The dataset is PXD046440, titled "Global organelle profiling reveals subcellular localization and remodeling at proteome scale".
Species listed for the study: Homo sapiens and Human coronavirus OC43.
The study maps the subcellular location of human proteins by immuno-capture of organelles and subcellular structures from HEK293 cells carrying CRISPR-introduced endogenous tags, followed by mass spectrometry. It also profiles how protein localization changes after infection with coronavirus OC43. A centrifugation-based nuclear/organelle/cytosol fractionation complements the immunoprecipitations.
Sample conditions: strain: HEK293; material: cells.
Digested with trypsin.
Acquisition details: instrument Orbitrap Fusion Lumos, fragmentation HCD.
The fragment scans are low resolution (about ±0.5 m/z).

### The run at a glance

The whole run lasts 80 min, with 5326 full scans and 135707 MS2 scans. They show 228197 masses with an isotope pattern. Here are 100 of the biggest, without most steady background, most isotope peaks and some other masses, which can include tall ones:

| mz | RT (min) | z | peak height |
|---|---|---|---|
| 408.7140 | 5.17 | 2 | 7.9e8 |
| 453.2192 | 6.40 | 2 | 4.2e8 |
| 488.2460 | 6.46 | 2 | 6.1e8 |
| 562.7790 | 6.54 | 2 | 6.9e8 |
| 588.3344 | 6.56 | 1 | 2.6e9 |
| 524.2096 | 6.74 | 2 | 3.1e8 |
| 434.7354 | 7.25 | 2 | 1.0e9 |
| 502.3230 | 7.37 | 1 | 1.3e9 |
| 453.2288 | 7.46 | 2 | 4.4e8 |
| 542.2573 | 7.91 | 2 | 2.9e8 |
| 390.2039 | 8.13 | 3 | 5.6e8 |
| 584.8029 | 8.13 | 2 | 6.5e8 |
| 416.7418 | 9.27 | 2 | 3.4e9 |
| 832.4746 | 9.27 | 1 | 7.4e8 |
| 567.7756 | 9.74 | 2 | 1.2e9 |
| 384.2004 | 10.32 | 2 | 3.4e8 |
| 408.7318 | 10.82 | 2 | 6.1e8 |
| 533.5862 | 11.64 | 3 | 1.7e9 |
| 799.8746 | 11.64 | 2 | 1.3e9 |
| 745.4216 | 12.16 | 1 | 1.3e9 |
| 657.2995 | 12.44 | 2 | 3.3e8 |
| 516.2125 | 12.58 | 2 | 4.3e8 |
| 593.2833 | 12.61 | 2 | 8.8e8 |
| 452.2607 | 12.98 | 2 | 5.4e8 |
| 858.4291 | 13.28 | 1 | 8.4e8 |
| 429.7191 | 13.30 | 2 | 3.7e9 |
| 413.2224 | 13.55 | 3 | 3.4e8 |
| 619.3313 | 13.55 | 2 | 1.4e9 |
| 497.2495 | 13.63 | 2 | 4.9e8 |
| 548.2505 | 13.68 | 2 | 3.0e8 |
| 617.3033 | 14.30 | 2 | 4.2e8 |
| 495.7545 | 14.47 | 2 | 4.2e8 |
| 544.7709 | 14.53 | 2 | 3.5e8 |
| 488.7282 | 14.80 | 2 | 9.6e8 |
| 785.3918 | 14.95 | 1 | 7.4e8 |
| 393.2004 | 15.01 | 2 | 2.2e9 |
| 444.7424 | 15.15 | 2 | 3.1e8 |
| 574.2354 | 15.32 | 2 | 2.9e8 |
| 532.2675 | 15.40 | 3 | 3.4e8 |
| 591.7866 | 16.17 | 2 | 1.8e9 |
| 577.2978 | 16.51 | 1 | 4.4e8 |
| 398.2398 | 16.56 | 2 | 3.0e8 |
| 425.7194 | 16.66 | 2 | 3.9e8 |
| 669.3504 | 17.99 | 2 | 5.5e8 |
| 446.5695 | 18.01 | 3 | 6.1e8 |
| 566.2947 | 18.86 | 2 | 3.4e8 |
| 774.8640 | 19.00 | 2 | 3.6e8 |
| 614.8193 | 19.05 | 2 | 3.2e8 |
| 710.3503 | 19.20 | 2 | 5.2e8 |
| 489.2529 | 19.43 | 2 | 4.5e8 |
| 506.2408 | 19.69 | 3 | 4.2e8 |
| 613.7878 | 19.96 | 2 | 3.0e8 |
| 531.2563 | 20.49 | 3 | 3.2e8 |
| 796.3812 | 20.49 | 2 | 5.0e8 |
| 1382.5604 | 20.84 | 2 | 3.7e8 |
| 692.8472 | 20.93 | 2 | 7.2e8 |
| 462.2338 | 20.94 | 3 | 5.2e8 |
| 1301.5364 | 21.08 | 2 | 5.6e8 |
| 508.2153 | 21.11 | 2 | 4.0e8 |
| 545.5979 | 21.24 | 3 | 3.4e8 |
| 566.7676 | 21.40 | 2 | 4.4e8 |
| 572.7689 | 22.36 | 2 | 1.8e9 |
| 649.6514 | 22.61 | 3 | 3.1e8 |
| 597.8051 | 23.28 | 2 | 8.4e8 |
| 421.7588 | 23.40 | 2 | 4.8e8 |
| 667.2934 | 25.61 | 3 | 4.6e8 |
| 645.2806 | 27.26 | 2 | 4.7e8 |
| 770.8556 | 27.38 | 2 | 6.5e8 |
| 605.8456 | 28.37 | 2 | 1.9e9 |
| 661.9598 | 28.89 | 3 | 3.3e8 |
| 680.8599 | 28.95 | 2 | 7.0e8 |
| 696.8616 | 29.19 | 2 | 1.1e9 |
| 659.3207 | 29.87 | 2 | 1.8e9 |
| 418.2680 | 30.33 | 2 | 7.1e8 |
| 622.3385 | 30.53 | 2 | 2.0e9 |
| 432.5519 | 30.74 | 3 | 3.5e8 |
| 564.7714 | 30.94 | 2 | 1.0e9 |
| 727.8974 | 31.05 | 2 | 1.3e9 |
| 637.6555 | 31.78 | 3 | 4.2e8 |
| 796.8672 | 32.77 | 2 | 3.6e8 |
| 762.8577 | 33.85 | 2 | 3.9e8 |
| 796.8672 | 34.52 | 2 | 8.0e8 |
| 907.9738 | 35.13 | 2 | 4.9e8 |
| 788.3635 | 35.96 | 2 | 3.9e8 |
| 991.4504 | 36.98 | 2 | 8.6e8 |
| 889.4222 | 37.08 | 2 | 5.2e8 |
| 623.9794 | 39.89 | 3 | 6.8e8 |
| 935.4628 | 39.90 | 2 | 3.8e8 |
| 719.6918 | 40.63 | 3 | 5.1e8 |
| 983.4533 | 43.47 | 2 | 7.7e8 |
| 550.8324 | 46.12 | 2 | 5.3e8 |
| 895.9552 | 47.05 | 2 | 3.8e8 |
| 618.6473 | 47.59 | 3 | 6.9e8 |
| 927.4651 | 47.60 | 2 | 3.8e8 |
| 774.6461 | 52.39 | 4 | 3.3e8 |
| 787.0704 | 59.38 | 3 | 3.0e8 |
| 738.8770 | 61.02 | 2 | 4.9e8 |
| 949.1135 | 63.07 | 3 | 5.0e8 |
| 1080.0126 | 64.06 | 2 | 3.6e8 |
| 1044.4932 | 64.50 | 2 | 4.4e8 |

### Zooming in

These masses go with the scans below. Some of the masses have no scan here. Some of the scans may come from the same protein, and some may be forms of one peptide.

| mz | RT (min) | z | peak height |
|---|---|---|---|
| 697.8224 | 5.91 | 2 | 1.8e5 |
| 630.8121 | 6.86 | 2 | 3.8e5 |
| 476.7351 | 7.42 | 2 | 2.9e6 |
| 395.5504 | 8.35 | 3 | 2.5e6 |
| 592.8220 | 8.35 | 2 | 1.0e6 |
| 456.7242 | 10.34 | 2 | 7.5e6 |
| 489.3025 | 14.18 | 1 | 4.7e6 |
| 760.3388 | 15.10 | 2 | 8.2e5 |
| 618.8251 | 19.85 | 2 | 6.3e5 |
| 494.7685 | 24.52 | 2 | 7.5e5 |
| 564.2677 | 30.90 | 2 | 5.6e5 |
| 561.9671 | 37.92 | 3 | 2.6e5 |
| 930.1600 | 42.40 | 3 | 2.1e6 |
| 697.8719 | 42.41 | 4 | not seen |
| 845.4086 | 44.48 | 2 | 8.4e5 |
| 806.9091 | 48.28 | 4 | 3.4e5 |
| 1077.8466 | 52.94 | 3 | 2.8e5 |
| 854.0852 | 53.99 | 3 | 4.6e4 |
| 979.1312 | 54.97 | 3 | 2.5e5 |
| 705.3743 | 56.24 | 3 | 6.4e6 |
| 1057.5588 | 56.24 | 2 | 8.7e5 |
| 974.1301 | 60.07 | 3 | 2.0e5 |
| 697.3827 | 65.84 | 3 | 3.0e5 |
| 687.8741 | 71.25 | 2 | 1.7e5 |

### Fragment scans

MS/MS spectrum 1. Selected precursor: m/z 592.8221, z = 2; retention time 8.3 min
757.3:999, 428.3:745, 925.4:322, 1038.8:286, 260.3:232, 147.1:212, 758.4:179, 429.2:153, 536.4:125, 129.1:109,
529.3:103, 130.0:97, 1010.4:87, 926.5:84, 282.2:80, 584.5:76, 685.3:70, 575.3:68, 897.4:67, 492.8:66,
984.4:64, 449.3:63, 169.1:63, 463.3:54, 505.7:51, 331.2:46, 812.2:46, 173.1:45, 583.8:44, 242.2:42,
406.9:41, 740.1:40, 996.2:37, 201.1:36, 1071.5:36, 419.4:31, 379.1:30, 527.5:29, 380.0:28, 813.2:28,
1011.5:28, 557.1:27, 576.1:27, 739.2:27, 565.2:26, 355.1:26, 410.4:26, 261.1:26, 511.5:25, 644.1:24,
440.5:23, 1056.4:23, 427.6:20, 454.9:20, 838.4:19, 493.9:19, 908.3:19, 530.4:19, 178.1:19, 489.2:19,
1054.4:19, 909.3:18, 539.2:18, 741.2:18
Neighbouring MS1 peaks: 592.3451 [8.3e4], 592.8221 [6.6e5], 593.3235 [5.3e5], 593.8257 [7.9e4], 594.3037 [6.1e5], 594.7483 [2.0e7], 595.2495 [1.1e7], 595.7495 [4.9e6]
Annotation: y1 +K 147.1, y2 +L 260.3, y3 +A 331.2, y4 +P 428.3, y9 984.4, y9^2 492.8, y10 +S 1071.5, y10^2 536.4, b2 +LS 201.1, b7 757.3, b9 +PA 925.4, y1-H2O 129.1, y2-H2O 242.2, b4-NH3 355.1, a2 173.1, a10 1010.4, precursor-H2O^2 583.8, y4 isotope 429.2, b7 isotope 758.4, b9 isotope 926.5
Interpretation: LSGNNRDPALK
Conf.: 99%

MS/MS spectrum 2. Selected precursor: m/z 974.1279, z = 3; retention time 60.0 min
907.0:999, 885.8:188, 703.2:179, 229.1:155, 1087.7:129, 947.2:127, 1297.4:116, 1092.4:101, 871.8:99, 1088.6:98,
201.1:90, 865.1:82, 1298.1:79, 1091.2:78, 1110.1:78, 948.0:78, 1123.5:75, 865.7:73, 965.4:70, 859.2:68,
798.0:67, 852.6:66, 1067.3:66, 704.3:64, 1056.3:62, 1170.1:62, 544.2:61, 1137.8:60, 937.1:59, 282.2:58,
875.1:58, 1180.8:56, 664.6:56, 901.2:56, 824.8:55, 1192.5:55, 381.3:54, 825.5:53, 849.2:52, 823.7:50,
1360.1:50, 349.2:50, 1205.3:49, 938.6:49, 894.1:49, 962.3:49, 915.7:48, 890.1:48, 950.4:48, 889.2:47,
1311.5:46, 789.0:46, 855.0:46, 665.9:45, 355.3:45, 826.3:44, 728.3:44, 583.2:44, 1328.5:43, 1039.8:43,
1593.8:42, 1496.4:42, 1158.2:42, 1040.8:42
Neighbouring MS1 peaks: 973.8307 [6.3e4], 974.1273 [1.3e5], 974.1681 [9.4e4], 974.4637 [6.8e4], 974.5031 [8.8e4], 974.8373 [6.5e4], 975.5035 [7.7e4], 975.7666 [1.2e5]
Annotation: y3 +SDK 349.2, y6 +PEQ 703.2, y21^3 865.1, b2 +DL 229.1, b13 1593.8, b19^2 1158.2, a2 201.1, y21^2 or b11-H2O 1297.4, y6 isotope 704.3
Interpretation: DLVPNHLSYYLYN(+0.98)HVAMWPEQSDK
Conf.: 35%
Other possibilities: DLVPNHLSYYLYNHVAMWPEQSDK as its M+1 isotope (prob. 25%); DLVPN(+0.98)HLSYYLYNHVAMWPEQSDK (prob. 10%); DLVPNHLSYYLYNHVAMWPEQ(+0.98)SDK (prob. 10%)

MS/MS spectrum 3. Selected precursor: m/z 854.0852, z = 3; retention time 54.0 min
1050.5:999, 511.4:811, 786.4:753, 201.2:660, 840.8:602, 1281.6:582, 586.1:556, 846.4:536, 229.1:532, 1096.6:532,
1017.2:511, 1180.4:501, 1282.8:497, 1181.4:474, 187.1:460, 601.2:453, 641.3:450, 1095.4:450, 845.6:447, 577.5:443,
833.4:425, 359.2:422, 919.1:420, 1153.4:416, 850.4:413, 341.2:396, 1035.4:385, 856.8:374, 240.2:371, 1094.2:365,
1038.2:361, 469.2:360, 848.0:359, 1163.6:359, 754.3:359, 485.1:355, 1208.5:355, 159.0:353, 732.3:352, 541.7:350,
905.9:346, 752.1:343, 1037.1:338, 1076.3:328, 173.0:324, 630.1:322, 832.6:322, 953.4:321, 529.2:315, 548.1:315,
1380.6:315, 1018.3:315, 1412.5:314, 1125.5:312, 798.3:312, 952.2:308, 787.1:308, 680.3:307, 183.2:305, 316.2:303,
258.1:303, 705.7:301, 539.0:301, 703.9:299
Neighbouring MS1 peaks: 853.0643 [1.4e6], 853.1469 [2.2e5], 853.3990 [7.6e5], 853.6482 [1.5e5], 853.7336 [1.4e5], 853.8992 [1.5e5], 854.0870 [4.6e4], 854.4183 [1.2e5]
Annotation: y4 529.2, y9 1153.4, y10 +Q 1281.6, y13^2 +GYA 787.1, b11 1208.5, b13^2 +AQ 703.9, b17^2 952.2, y4-H2O 511.4
Interpretation: NAQAIEDM(+15.99)VGYAQETQHEKILR
Conf.: 45%

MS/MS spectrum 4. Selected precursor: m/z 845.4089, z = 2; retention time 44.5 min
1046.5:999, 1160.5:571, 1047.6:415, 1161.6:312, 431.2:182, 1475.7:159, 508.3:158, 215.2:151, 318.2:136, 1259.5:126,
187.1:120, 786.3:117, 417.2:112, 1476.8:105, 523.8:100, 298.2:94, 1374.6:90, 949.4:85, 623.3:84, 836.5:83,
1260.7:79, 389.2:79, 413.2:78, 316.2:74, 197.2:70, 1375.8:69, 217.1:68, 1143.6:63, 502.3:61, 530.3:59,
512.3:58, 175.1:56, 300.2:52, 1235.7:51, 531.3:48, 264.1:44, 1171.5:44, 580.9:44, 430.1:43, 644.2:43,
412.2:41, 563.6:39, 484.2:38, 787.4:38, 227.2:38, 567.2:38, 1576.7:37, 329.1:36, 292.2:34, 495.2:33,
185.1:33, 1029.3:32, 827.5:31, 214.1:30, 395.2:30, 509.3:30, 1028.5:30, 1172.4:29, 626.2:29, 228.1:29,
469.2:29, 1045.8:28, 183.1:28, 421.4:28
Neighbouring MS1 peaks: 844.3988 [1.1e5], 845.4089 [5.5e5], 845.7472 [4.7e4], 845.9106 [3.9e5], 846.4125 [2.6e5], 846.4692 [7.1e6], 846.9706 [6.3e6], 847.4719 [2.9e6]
Annotation: y1 +R 175.1, y3 +FV 421.4, y4 +S 508.3, y5 +D 623.3, y6 +Y 786.3, y7 +Y 949.4, y8 +P 1046.5, y8^2 523.8, y9 +N 1160.5, y9^2 580.9, y10 +V 1259.5, y11 +D 1374.6, y12 +T 1475.7, y13 +T 1576.7, b2 +IT 215.2, b3 +T 316.2, b4 +D 431.2, b5 +V 530.3, b6 +N 644.2, y8-H2O 1028.5, y8-NH3 1029.3, b2-H2O 197.2, b3-H2O 298.2, b4-H2O 413.2, b5-H2O 512.3, a2 187.1, a5 502.3, precursor-H2O^2 836.5, y4 isotope 509.3, y6 isotope 787.4, y8 isotope 1047.6, y9 isotope 1161.6, y10 isotope 1260.7, y11 isotope 1375.8, y12 isotope 1476.8
Interpretation: ITTDVNPYYDSFVR
Conf.: 99%

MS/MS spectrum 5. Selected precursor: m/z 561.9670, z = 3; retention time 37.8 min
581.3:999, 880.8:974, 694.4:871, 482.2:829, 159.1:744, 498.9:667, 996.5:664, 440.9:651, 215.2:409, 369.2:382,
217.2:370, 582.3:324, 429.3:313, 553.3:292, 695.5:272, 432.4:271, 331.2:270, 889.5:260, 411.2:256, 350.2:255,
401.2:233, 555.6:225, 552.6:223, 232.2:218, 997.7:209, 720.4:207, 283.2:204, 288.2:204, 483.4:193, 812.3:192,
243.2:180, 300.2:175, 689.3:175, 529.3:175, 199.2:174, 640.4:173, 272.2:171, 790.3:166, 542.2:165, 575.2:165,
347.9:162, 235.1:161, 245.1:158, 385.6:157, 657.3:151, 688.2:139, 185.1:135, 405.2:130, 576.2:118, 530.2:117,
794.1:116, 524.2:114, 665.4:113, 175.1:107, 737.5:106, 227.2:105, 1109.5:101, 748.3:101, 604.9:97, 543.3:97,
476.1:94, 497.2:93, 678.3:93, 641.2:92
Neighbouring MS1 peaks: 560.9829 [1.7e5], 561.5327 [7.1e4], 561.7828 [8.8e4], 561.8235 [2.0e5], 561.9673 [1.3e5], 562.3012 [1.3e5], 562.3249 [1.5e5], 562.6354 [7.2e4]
Annotation: y1 +R 175.1, y3 +PE 401.2, y4 +K 529.3, y5 +Q 657.3, y8 +PEI 996.5, y8^2 498.9, y9 +L 1109.5, y9^2 555.6, y10^2 +V 604.9, y12^2 +C(+57.02)A 720.4, y13^2 +F 794.1, b2 +PF 245.1, b3 +C(+57.02) 405.2, b4 +A 476.1, b5 +V 575.2, b6 +L 688.2, b2-H2O 227.2, a2 217.2, y11^2 or y5-NH3 640.4, y8 isotope 997.7
Interpretation: PFC(+57.02)AVLPEIQKPER
Conf.: 99%

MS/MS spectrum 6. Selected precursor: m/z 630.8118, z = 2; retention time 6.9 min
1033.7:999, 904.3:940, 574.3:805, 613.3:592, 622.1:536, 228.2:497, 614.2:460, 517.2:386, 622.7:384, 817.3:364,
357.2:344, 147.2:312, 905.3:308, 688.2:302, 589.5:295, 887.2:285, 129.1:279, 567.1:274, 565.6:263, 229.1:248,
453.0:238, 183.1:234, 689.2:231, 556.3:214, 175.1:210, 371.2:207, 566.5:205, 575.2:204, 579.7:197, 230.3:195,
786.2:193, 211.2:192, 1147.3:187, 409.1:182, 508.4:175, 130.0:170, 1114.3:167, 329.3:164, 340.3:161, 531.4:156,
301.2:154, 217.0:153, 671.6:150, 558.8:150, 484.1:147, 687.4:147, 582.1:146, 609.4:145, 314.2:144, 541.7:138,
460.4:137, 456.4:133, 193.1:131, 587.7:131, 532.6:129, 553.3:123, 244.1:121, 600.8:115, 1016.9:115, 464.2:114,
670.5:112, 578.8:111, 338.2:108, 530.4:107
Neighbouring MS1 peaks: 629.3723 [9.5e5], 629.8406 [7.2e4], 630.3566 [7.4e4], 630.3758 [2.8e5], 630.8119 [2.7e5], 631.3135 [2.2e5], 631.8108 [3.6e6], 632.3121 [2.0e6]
Annotation: y1 +K 147.2, y5 589.5, y6 +V 688.2, y7 +E 817.3, y8 +S 904.3, y8^2 453.0, y9 +E 1033.7, y9^2 517.2, y10^2 +N 574.3, b2 +LN 228.2, b3 +E 357.2, b7 786.2, y1-H2O 129.1, y2-H2O 244.1, y3-H2O 301.2, y6-H2O 670.5, b2-NH3 211.2, b3-NH3 340.3, b5-NH3 556.3, a3 329.3, precursor-H2O^2 622.1, precursor-NH3^2 622.7, y8 isotope 905.3
Interpretation: LNESEVNRGDK
Conf.: 99%

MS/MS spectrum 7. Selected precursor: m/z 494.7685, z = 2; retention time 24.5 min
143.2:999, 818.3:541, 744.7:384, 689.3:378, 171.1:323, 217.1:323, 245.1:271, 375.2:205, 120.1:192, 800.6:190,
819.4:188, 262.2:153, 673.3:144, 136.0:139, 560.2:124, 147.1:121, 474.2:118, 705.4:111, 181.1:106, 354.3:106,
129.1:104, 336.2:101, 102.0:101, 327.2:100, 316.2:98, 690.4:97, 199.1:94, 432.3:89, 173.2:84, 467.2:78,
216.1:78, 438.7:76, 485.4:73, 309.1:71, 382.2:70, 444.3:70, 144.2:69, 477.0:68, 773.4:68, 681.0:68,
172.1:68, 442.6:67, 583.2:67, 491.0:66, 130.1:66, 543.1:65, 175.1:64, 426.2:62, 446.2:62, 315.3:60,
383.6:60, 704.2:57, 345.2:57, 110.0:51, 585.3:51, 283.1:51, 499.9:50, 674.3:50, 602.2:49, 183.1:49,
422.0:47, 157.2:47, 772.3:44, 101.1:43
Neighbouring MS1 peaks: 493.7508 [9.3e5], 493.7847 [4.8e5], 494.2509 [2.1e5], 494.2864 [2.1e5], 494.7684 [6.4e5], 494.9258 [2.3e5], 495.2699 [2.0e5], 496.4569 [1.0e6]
Annotation: y1 +K 147.1, y2 +D 262.2, y3 +L 375.2, y4 +V 474.2, y5 +Q 602.2, y6 +S 689.3, y6^2 345.2, y7 +E 818.3, b2 +GL 171.1, y1-H2O 129.1, y2-NH3 245.1, y5-NH3 585.3, a2 143.2, y6 isotope 690.4, y7 isotope 819.4
Interpretation: GLESQVLDK
Conf.: 99%

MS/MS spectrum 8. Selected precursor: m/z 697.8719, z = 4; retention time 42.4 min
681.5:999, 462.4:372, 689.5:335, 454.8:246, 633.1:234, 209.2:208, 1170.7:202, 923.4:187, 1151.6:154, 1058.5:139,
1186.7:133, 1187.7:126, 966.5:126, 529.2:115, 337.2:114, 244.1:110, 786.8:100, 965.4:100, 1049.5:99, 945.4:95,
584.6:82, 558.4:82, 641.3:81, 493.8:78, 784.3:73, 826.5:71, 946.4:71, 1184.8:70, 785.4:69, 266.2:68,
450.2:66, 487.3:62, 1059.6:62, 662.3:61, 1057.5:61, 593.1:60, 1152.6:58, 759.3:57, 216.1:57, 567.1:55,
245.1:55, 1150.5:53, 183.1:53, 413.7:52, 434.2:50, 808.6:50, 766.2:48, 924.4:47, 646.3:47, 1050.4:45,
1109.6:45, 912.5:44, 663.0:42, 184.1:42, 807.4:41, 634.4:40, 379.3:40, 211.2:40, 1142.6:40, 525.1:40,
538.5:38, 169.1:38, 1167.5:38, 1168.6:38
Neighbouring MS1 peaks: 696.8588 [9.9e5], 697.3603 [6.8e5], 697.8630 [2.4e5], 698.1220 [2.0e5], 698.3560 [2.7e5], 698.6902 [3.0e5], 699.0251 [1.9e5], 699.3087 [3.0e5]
Annotation: y4 487.3, y4^2 244.1, y8 912.5, y11 +PSA 1167.5, y11^2 584.6, y12^2 +P 633.1, y13^2 +P 681.5, y13^3 454.8, y15^2 +PL 786.8, y23^2 1184.8, b7 784.3, b10 +PPA 1049.5, b23^2 1151.6, y9-NH3 966.5, y21-H2O^2 1058.5, b2-H2O 209.2, b10 isotope 1050.4
Interpretation: EPPPAYEPPAPAPLPPPSAPSLQPSRK
Conf.: 90%

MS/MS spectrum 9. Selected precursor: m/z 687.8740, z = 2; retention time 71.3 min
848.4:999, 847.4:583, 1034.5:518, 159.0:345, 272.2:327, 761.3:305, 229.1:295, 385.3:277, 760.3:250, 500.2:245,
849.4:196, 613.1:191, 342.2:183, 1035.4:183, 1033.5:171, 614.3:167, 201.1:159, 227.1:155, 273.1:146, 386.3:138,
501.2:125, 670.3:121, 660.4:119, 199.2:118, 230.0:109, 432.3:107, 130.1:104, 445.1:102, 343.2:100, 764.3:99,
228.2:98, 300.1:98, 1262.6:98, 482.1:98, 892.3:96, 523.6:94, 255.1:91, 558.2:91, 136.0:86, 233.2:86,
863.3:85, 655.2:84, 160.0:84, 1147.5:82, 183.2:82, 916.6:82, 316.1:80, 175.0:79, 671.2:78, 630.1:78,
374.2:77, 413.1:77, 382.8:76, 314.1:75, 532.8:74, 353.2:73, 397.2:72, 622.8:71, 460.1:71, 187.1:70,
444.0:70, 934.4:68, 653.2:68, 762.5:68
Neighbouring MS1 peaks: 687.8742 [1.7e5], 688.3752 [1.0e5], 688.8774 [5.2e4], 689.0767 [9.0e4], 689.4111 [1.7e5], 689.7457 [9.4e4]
Annotation: y1 +R 175.0, y2 +P 272.2, y3 +I 385.3, y4 +D 500.2, y5 +L 613.1, y6 +F 760.3, y7 +S 847.4, y8 +W 1033.5, b2 +LD 229.1, b3 +L 342.2, y2-NH3 255.1, a2 201.1, a3 314.1, imm W 159.0
Interpretation: LDLWSFLDIPR
Conf.: 99%

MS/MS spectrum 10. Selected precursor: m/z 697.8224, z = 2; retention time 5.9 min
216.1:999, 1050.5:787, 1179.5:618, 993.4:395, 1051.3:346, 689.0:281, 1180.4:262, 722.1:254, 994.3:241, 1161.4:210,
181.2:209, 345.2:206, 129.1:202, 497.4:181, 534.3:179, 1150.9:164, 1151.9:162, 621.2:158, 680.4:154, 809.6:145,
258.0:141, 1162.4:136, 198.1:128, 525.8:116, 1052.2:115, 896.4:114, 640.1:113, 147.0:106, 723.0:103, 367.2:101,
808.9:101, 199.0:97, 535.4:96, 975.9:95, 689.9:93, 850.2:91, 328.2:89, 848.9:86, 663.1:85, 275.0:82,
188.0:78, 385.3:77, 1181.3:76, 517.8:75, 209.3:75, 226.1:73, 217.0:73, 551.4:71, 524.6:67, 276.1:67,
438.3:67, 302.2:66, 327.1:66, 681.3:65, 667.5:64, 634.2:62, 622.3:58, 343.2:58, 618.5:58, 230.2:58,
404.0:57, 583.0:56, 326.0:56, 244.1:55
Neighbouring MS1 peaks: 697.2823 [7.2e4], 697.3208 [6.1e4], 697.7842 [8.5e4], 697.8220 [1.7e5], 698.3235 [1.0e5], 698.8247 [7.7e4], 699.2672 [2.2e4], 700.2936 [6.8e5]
Annotation: y1 +K 147.0, y5 534.3, y6 +S 621.2, y9 +SST 896.4, y10 +P 993.4, y10^2 497.4, y11 +G 1050.5, y11^2 525.8, y12 +E 1179.5, b2 +SQ 216.1, b3 +E 345.2, y1-H2O 129.1, y2-NH3 258.0, b2-H2O 198.1, b3-H2O 327.1, b3-NH3 328.2, a2 188.0, precursor-H2O^2 689.0, y6 isotope 622.3, y10 isotope 994.3, y11 isotope 1051.3, y12 isotope 1180.4
Interpretation: SQEGPSSTSGTTQK
Conf.: 99%

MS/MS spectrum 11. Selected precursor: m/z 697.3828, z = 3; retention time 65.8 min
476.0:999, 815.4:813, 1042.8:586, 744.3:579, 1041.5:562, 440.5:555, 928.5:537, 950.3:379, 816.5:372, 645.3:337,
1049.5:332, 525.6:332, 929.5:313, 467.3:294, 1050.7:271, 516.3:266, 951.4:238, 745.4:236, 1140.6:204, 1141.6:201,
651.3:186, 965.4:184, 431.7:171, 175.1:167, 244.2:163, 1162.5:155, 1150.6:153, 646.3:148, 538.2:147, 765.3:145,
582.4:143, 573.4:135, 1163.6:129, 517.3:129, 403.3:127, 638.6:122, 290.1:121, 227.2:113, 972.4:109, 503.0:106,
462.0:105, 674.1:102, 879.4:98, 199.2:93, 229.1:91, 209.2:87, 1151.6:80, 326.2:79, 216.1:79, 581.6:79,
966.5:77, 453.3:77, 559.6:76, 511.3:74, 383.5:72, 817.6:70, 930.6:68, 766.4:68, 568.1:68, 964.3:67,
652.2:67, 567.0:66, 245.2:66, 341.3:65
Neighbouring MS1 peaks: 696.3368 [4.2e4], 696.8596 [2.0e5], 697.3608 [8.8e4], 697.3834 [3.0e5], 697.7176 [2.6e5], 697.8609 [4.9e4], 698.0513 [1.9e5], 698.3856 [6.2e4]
Annotation: -
Interpretation: not identified

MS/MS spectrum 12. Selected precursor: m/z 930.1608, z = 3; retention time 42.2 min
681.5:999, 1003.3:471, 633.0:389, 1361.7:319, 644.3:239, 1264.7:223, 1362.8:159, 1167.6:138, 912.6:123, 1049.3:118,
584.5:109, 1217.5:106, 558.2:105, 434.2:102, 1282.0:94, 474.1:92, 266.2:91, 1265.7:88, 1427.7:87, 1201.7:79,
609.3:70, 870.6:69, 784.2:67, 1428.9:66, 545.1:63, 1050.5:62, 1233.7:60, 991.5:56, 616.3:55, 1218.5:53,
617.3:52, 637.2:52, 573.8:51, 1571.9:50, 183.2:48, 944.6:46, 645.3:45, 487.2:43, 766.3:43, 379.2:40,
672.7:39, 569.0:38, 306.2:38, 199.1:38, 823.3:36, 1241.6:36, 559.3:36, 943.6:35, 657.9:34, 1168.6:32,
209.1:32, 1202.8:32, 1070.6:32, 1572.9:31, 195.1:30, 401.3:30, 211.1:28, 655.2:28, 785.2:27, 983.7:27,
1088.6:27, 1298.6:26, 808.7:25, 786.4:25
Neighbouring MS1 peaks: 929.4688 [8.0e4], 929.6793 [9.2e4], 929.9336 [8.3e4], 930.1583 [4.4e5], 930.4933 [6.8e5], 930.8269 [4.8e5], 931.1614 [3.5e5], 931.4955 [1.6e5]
The same neutral mass as scan 8, in a different charge state and at about the same time. Shared peaks include scan 8's b10, y4, y8, y11, y11^2, y12^2 and y13^2.
Annotation: y4 487.2, y8 912.6, y9 +A 983.7, y10 +S 1070.6, y11 +P 1167.6, y11^2 584.5, y12 +P 1264.7, y12^2 633.0, y13 +P 1361.7, y13^2 681.5, y15 +PL 1571.9, y17^2 +PA 870.6, y20^2 +PPA 1003.3, y24^2 1233.7, y25^2 +P 1282.0, b6 655.2, b10 1049.3, b12 +PA 1217.5, b13^2 +P 657.9, b14 +L 1427.7, b2-H2O 209.1, b3-H2O 306.2, b5-H2O 474.1, b6-H2O 637.2, b7-H2O 766.3, a2 199.1, b10 isotope 1050.5, y11 isotope 1168.6, b12 isotope 1218.5, y12 isotope 1265.7, y13 isotope 1362.8, b14 isotope 1428.9, y15 isotope 1572.9
Interpretation: EPPPAYEPPAPAPLPPPSAPSLQPSRK
Conf.: 99%

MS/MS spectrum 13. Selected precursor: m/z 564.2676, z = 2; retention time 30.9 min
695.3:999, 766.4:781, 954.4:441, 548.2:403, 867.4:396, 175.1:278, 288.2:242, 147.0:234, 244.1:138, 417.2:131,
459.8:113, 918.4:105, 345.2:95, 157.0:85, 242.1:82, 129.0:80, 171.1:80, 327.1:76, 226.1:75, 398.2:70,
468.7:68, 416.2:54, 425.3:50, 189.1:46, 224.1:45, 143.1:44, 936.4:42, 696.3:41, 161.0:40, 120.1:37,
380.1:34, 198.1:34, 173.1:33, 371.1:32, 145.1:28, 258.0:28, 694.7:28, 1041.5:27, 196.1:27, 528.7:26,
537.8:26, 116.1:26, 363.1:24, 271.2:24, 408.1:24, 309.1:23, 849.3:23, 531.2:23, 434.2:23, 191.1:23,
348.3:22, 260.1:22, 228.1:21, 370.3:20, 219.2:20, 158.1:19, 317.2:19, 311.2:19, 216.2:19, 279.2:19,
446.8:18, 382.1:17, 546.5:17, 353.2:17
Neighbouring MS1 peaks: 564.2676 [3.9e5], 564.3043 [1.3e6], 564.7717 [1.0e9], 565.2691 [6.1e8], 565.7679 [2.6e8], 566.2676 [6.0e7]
Annotation: -
Interpretation: no reliable match

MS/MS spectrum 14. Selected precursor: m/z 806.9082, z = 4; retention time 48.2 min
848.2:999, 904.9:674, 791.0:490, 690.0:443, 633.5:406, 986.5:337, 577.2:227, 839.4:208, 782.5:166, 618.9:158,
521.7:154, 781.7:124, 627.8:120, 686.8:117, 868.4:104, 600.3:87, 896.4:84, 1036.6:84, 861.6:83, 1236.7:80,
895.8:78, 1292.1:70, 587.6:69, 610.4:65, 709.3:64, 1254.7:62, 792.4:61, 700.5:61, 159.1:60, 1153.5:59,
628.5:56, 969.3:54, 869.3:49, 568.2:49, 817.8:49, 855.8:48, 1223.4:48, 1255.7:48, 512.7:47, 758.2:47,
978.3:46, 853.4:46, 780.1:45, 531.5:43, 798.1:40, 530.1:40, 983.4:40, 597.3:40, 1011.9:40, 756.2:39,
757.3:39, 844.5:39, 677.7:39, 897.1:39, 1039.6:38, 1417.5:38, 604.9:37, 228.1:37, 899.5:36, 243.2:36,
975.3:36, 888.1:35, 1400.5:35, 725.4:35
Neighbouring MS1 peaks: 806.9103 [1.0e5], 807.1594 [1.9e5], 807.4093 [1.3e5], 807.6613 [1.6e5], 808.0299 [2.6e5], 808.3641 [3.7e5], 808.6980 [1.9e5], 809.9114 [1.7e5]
Annotation: -
Interpretation: unknown

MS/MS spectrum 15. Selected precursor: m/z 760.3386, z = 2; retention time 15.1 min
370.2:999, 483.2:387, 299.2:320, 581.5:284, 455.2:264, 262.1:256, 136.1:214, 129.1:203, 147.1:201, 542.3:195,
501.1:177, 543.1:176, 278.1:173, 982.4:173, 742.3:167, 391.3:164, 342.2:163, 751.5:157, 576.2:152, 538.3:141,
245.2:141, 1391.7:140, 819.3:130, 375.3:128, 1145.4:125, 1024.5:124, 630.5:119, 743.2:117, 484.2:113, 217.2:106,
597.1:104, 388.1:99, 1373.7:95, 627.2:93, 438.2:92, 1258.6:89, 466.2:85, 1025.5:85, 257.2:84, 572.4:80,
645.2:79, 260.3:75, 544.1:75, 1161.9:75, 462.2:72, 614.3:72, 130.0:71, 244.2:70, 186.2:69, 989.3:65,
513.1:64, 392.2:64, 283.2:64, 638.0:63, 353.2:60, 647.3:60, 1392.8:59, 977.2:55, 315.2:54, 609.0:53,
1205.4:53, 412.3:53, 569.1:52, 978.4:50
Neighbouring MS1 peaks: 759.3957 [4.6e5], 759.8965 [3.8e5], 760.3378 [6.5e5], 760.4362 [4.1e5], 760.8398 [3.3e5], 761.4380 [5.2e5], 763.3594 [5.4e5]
Annotation: y1 +K 147.1, y2 +D 262.1, y3 +I 375.3, y4 +Y 538.3, y7 +C(+57.02)QY 989.3, y9 +SE 1205.4, y11 +GE 1391.7, b2 +KG 186.2, b3 +E 315.2, b7 819.3, b8 +Y 982.4, b9 +Y 1145.4, b10 +I 1258.6, y1-H2O 129.1, y2-H2O 244.2, y2-NH3 245.2, b5-H2O 513.1, precursor-H2O^2 751.5, imm Y 136.1, y11 isotope 1392.8
Interpretation: KGESEC(+57.02)QYYIDK
Conf.: 99%

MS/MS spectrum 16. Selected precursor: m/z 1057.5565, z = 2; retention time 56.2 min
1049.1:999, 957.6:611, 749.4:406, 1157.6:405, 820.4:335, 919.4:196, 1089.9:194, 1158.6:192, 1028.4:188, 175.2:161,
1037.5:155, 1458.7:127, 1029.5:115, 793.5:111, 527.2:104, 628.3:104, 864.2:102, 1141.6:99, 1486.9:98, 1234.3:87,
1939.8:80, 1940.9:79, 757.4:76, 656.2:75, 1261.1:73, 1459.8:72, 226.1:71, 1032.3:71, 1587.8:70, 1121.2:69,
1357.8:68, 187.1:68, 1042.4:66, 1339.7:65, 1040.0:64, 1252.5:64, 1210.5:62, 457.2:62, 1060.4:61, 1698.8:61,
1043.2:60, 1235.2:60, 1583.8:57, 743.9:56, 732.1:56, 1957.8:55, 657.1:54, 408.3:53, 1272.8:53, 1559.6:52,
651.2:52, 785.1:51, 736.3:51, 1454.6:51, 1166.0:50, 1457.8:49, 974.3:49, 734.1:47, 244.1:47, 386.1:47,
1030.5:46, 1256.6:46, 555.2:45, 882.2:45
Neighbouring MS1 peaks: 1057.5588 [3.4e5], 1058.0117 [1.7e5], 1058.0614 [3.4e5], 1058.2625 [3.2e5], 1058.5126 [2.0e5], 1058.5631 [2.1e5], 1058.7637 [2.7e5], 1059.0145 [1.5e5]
Annotation: y1 +R 175.2, y5 628.3, y6 +E 757.4, y10 1157.6, y13 +SVD 1458.7, y14 +E 1587.8, b4 527.2, b5 +E 656.2, b8 +SVD 957.6, b9 +A 1028.4, b10 +L 1141.6, b13^2 +SEE 743.9, b11-H2O 1210.5, b12-H2O 1339.7, b9 isotope 1029.5, y10 isotope 1158.6, y13 isotope 1459.8
Interpretation: RQLEESVDALSEELVQLR
Conf.: 99%

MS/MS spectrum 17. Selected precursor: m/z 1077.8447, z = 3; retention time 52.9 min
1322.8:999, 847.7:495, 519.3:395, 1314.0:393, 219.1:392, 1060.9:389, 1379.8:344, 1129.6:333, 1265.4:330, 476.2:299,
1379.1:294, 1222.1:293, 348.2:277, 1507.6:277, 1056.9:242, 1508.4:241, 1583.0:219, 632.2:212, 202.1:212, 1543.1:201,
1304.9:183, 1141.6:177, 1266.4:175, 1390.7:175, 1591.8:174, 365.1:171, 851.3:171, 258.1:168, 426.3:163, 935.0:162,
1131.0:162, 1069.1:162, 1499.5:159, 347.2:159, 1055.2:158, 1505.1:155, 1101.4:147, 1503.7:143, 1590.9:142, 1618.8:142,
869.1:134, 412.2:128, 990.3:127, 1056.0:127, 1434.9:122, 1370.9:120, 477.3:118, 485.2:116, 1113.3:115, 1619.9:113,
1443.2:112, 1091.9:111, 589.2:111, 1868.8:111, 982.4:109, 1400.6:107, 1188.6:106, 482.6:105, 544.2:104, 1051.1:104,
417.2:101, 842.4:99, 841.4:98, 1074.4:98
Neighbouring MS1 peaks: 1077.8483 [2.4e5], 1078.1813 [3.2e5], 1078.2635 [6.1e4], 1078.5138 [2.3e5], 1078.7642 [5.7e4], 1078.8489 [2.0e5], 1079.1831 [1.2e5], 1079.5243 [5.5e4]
Annotation: y3 +LSK 347.2, y5 +GD 519.3, y8 +SQI 847.7, y11 +NNI 1188.6, y13 +SD 1390.7, y14 +L 1503.7, y15 +D 1618.8, y17^2 +HL 935.0, y19^2 +LQ 1056.0, y21^2 +TA 1141.6, y22^2 +C(+57.02) 1222.1, y23^2 +S 1265.4, y25^2 +IN 1379.1, y27^2 +EQ 1507.6, b2 +AM(+15.99) 219.1, b3 +E 348.2, b4 +Q 476.2, b5 +I 589.2, b28^2 1543.1, b26^2 or y26^2 1443.2, b4 isotope 477.3, y15 isotope 1619.9
Interpretation: AM(+15.99)EQINSC(+57.02)TALQHLDLSDNNISQIGDLSK
Conf.: 99%

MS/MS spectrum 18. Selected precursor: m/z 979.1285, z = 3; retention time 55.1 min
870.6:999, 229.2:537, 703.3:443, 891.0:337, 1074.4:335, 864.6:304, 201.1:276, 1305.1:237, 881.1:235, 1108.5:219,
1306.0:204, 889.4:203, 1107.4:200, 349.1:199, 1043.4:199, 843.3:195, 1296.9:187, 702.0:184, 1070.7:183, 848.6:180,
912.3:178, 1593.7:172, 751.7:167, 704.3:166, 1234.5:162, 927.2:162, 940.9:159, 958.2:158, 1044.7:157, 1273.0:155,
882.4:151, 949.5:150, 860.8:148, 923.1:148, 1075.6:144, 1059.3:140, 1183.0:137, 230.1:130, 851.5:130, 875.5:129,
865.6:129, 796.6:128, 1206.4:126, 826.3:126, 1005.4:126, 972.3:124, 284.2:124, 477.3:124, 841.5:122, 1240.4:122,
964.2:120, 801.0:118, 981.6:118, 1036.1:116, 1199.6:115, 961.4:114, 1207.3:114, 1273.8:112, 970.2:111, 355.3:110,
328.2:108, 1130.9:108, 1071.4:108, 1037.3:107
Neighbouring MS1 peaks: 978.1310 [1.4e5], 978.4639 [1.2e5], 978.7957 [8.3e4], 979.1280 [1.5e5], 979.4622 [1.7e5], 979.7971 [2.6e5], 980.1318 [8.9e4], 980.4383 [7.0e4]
Annotation: y3 +SDK 349.1, y4 +Q 477.3, y6 +PE 703.3, y7 +W 889.4, y9 +AM(+15.99) 1107.4, y17^2 1074.4, y18^2 +L 1130.9, b2 +DL 229.2, b3 +V 328.2, a2 201.1, b18-NH3^2 or b18-H2O^2 1108.5, y6 isotope 704.3
Interpretation: DLVPNHLSYYLYNHVAM(+15.99)WPEQSDK
Conf.: 99%

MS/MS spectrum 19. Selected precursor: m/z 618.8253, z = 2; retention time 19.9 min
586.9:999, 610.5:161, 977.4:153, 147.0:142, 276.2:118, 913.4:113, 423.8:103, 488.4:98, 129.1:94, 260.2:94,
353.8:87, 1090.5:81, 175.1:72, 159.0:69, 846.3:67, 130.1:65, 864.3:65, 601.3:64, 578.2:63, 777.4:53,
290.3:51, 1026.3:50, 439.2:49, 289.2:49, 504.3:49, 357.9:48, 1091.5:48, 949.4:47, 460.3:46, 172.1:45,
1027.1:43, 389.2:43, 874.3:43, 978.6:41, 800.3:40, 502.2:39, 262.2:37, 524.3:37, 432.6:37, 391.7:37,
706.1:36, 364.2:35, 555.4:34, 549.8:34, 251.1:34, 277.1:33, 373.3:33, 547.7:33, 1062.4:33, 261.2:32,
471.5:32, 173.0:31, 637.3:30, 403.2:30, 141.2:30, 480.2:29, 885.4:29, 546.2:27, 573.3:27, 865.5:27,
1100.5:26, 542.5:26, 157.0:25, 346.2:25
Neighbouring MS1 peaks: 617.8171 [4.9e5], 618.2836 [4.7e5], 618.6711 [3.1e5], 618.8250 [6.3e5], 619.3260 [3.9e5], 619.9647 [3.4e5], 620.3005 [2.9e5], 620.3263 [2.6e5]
Annotation: y1 +K 147.0, y2 +L 260.2, y3 +L 373.3, y4 +S 460.3, b6^2 353.8, b7 +A 777.4, b8 +S 864.3, b9 +L 977.4, b10 +L 1090.5, b8-H2O 846.3, b8-H2O^2 423.8, a9 949.4, a1 or y1-H2O 129.1, b10 isotope 1091.5
Interpretation: RAAEM(+15.99)MASLLK
Conf.: 65%
Other possibilities: RAAEMM(+15.99)ASLLK (prob. 35%)
Positional isomers that this scan does not fully resolve.

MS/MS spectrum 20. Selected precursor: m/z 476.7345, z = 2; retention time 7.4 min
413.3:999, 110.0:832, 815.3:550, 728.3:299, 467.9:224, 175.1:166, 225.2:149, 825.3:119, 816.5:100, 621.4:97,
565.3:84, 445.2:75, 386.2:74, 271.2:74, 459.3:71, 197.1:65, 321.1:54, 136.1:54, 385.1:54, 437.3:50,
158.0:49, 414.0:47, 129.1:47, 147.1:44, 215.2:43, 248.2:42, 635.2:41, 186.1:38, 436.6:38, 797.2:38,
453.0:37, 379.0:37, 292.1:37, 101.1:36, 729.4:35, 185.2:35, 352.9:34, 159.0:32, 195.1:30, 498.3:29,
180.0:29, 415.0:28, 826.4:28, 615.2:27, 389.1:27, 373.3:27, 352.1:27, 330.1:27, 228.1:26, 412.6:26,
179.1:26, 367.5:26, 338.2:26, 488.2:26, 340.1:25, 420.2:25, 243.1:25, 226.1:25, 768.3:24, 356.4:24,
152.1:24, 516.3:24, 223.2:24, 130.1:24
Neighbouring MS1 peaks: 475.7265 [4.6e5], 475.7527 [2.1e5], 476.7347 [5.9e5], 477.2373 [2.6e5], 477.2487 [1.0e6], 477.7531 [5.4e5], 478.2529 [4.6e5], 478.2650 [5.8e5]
Annotation: y1 +R 175.1, y2 +Y 338.2, y3 +V 437.3, y4 +Q 565.3, y5 +Y 728.3, y6 +S 815.3, b2 +HS 225.2, b4 +YQ 516.3, b5 +V 615.2, y1-NH3 158.0, y2-NH3 321.1, y3-NH3 420.2, b4-H2O 498.3, a2 197.1, precursor-H2O^2 467.9, imm Y 136.1, y5 isotope 729.4, y6 isotope 816.5
Interpretation: HSYQVYR
Conf.: 99%

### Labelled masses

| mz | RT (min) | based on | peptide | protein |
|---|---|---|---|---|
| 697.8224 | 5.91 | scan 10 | SQEGPSSTSGTTQK | ARHGAP31 |
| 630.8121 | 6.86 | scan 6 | LNESEVNRGDK | KIF5B |
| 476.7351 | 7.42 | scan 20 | HSYQVYR | NET1 |
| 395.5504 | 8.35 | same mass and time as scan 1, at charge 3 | LSGNNRDPALK | ALKBH5 |
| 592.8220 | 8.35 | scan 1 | LSGNNRDPALK | ALKBH5 |
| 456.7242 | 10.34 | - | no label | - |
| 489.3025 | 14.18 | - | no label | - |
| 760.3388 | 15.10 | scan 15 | KGESEC(+57.02)QYYIDK | NET1 |
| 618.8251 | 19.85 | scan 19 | RAAEM(+15.99)MASLLK (site uncertain) | KIF5B |
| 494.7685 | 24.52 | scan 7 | GLESQVLDK | CEP97 |
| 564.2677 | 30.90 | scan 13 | no label | - |
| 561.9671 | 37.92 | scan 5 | PFC(+57.02)AVLPEIQKPER | SEC61A2 |
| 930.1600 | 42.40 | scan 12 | EPPPAYEPPAPAPLPPPSAPSLQPSRK | SCAMP3 |
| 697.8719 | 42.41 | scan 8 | EPPPAYEPPAPAPLPPPSAPSLQPSRK | SCAMP3 |
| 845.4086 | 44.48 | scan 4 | ITTDVNPYYDSFVR | LARS1 |
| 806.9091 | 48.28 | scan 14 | no label | - |
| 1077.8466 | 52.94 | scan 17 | AM(+15.99)EQINSC(+57.02)TALQHLDLSDNNISQIGDLSK | CEP97 |
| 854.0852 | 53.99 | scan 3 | NAQAIEDM(+15.99)VGYAQETQHEKILR (only a guess) | PSMD1, if the peptide is right |
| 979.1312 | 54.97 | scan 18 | DLVPNHLSYYLYNHVAM(+15.99)WPEQSDK | LARS1 |
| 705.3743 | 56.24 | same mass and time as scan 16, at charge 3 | RQLEESVDALSEELVQLR | KIF5B |
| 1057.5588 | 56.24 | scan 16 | RQLEESVDALSEELVQLR | KIF5B |
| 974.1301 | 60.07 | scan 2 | DLVPNHLSYYLYN(+0.98)HVAMWPEQSDK (modification uncertain) | LARS1 |
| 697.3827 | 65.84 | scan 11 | no label | - |
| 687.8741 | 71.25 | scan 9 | LDLWSFLDIPR | NET1 |

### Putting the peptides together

- Scans 2, 4 and 18: 2 peptides of Leucine--tRNA ligase, cytoplasmic (LARS1, Q9P2J5). These scans cover residues 206-219 and 676-699 of its 1176 residues.
- Scans 6, 16 and 19: 3 peptides of Kinesin-1 heavy chain (KIF5B, P33176). These scans cover residues 18-28, 550-560 and 658-675 of its 963 residues.
- Scans 7 and 17: 2 peptides of Centrosomal protein of 97 kDa (CEP97, Q8IW35). These scans cover residues 116-144 and 442-450 of its 865 residues.
- Scans 9, 15 and 20: 3 peptides of Neuroepithelial cell-transforming gene 1 protein (NET1, Q7Z628). These scans cover residues 302-312, 357-368 and 422-428 of its 596 residues.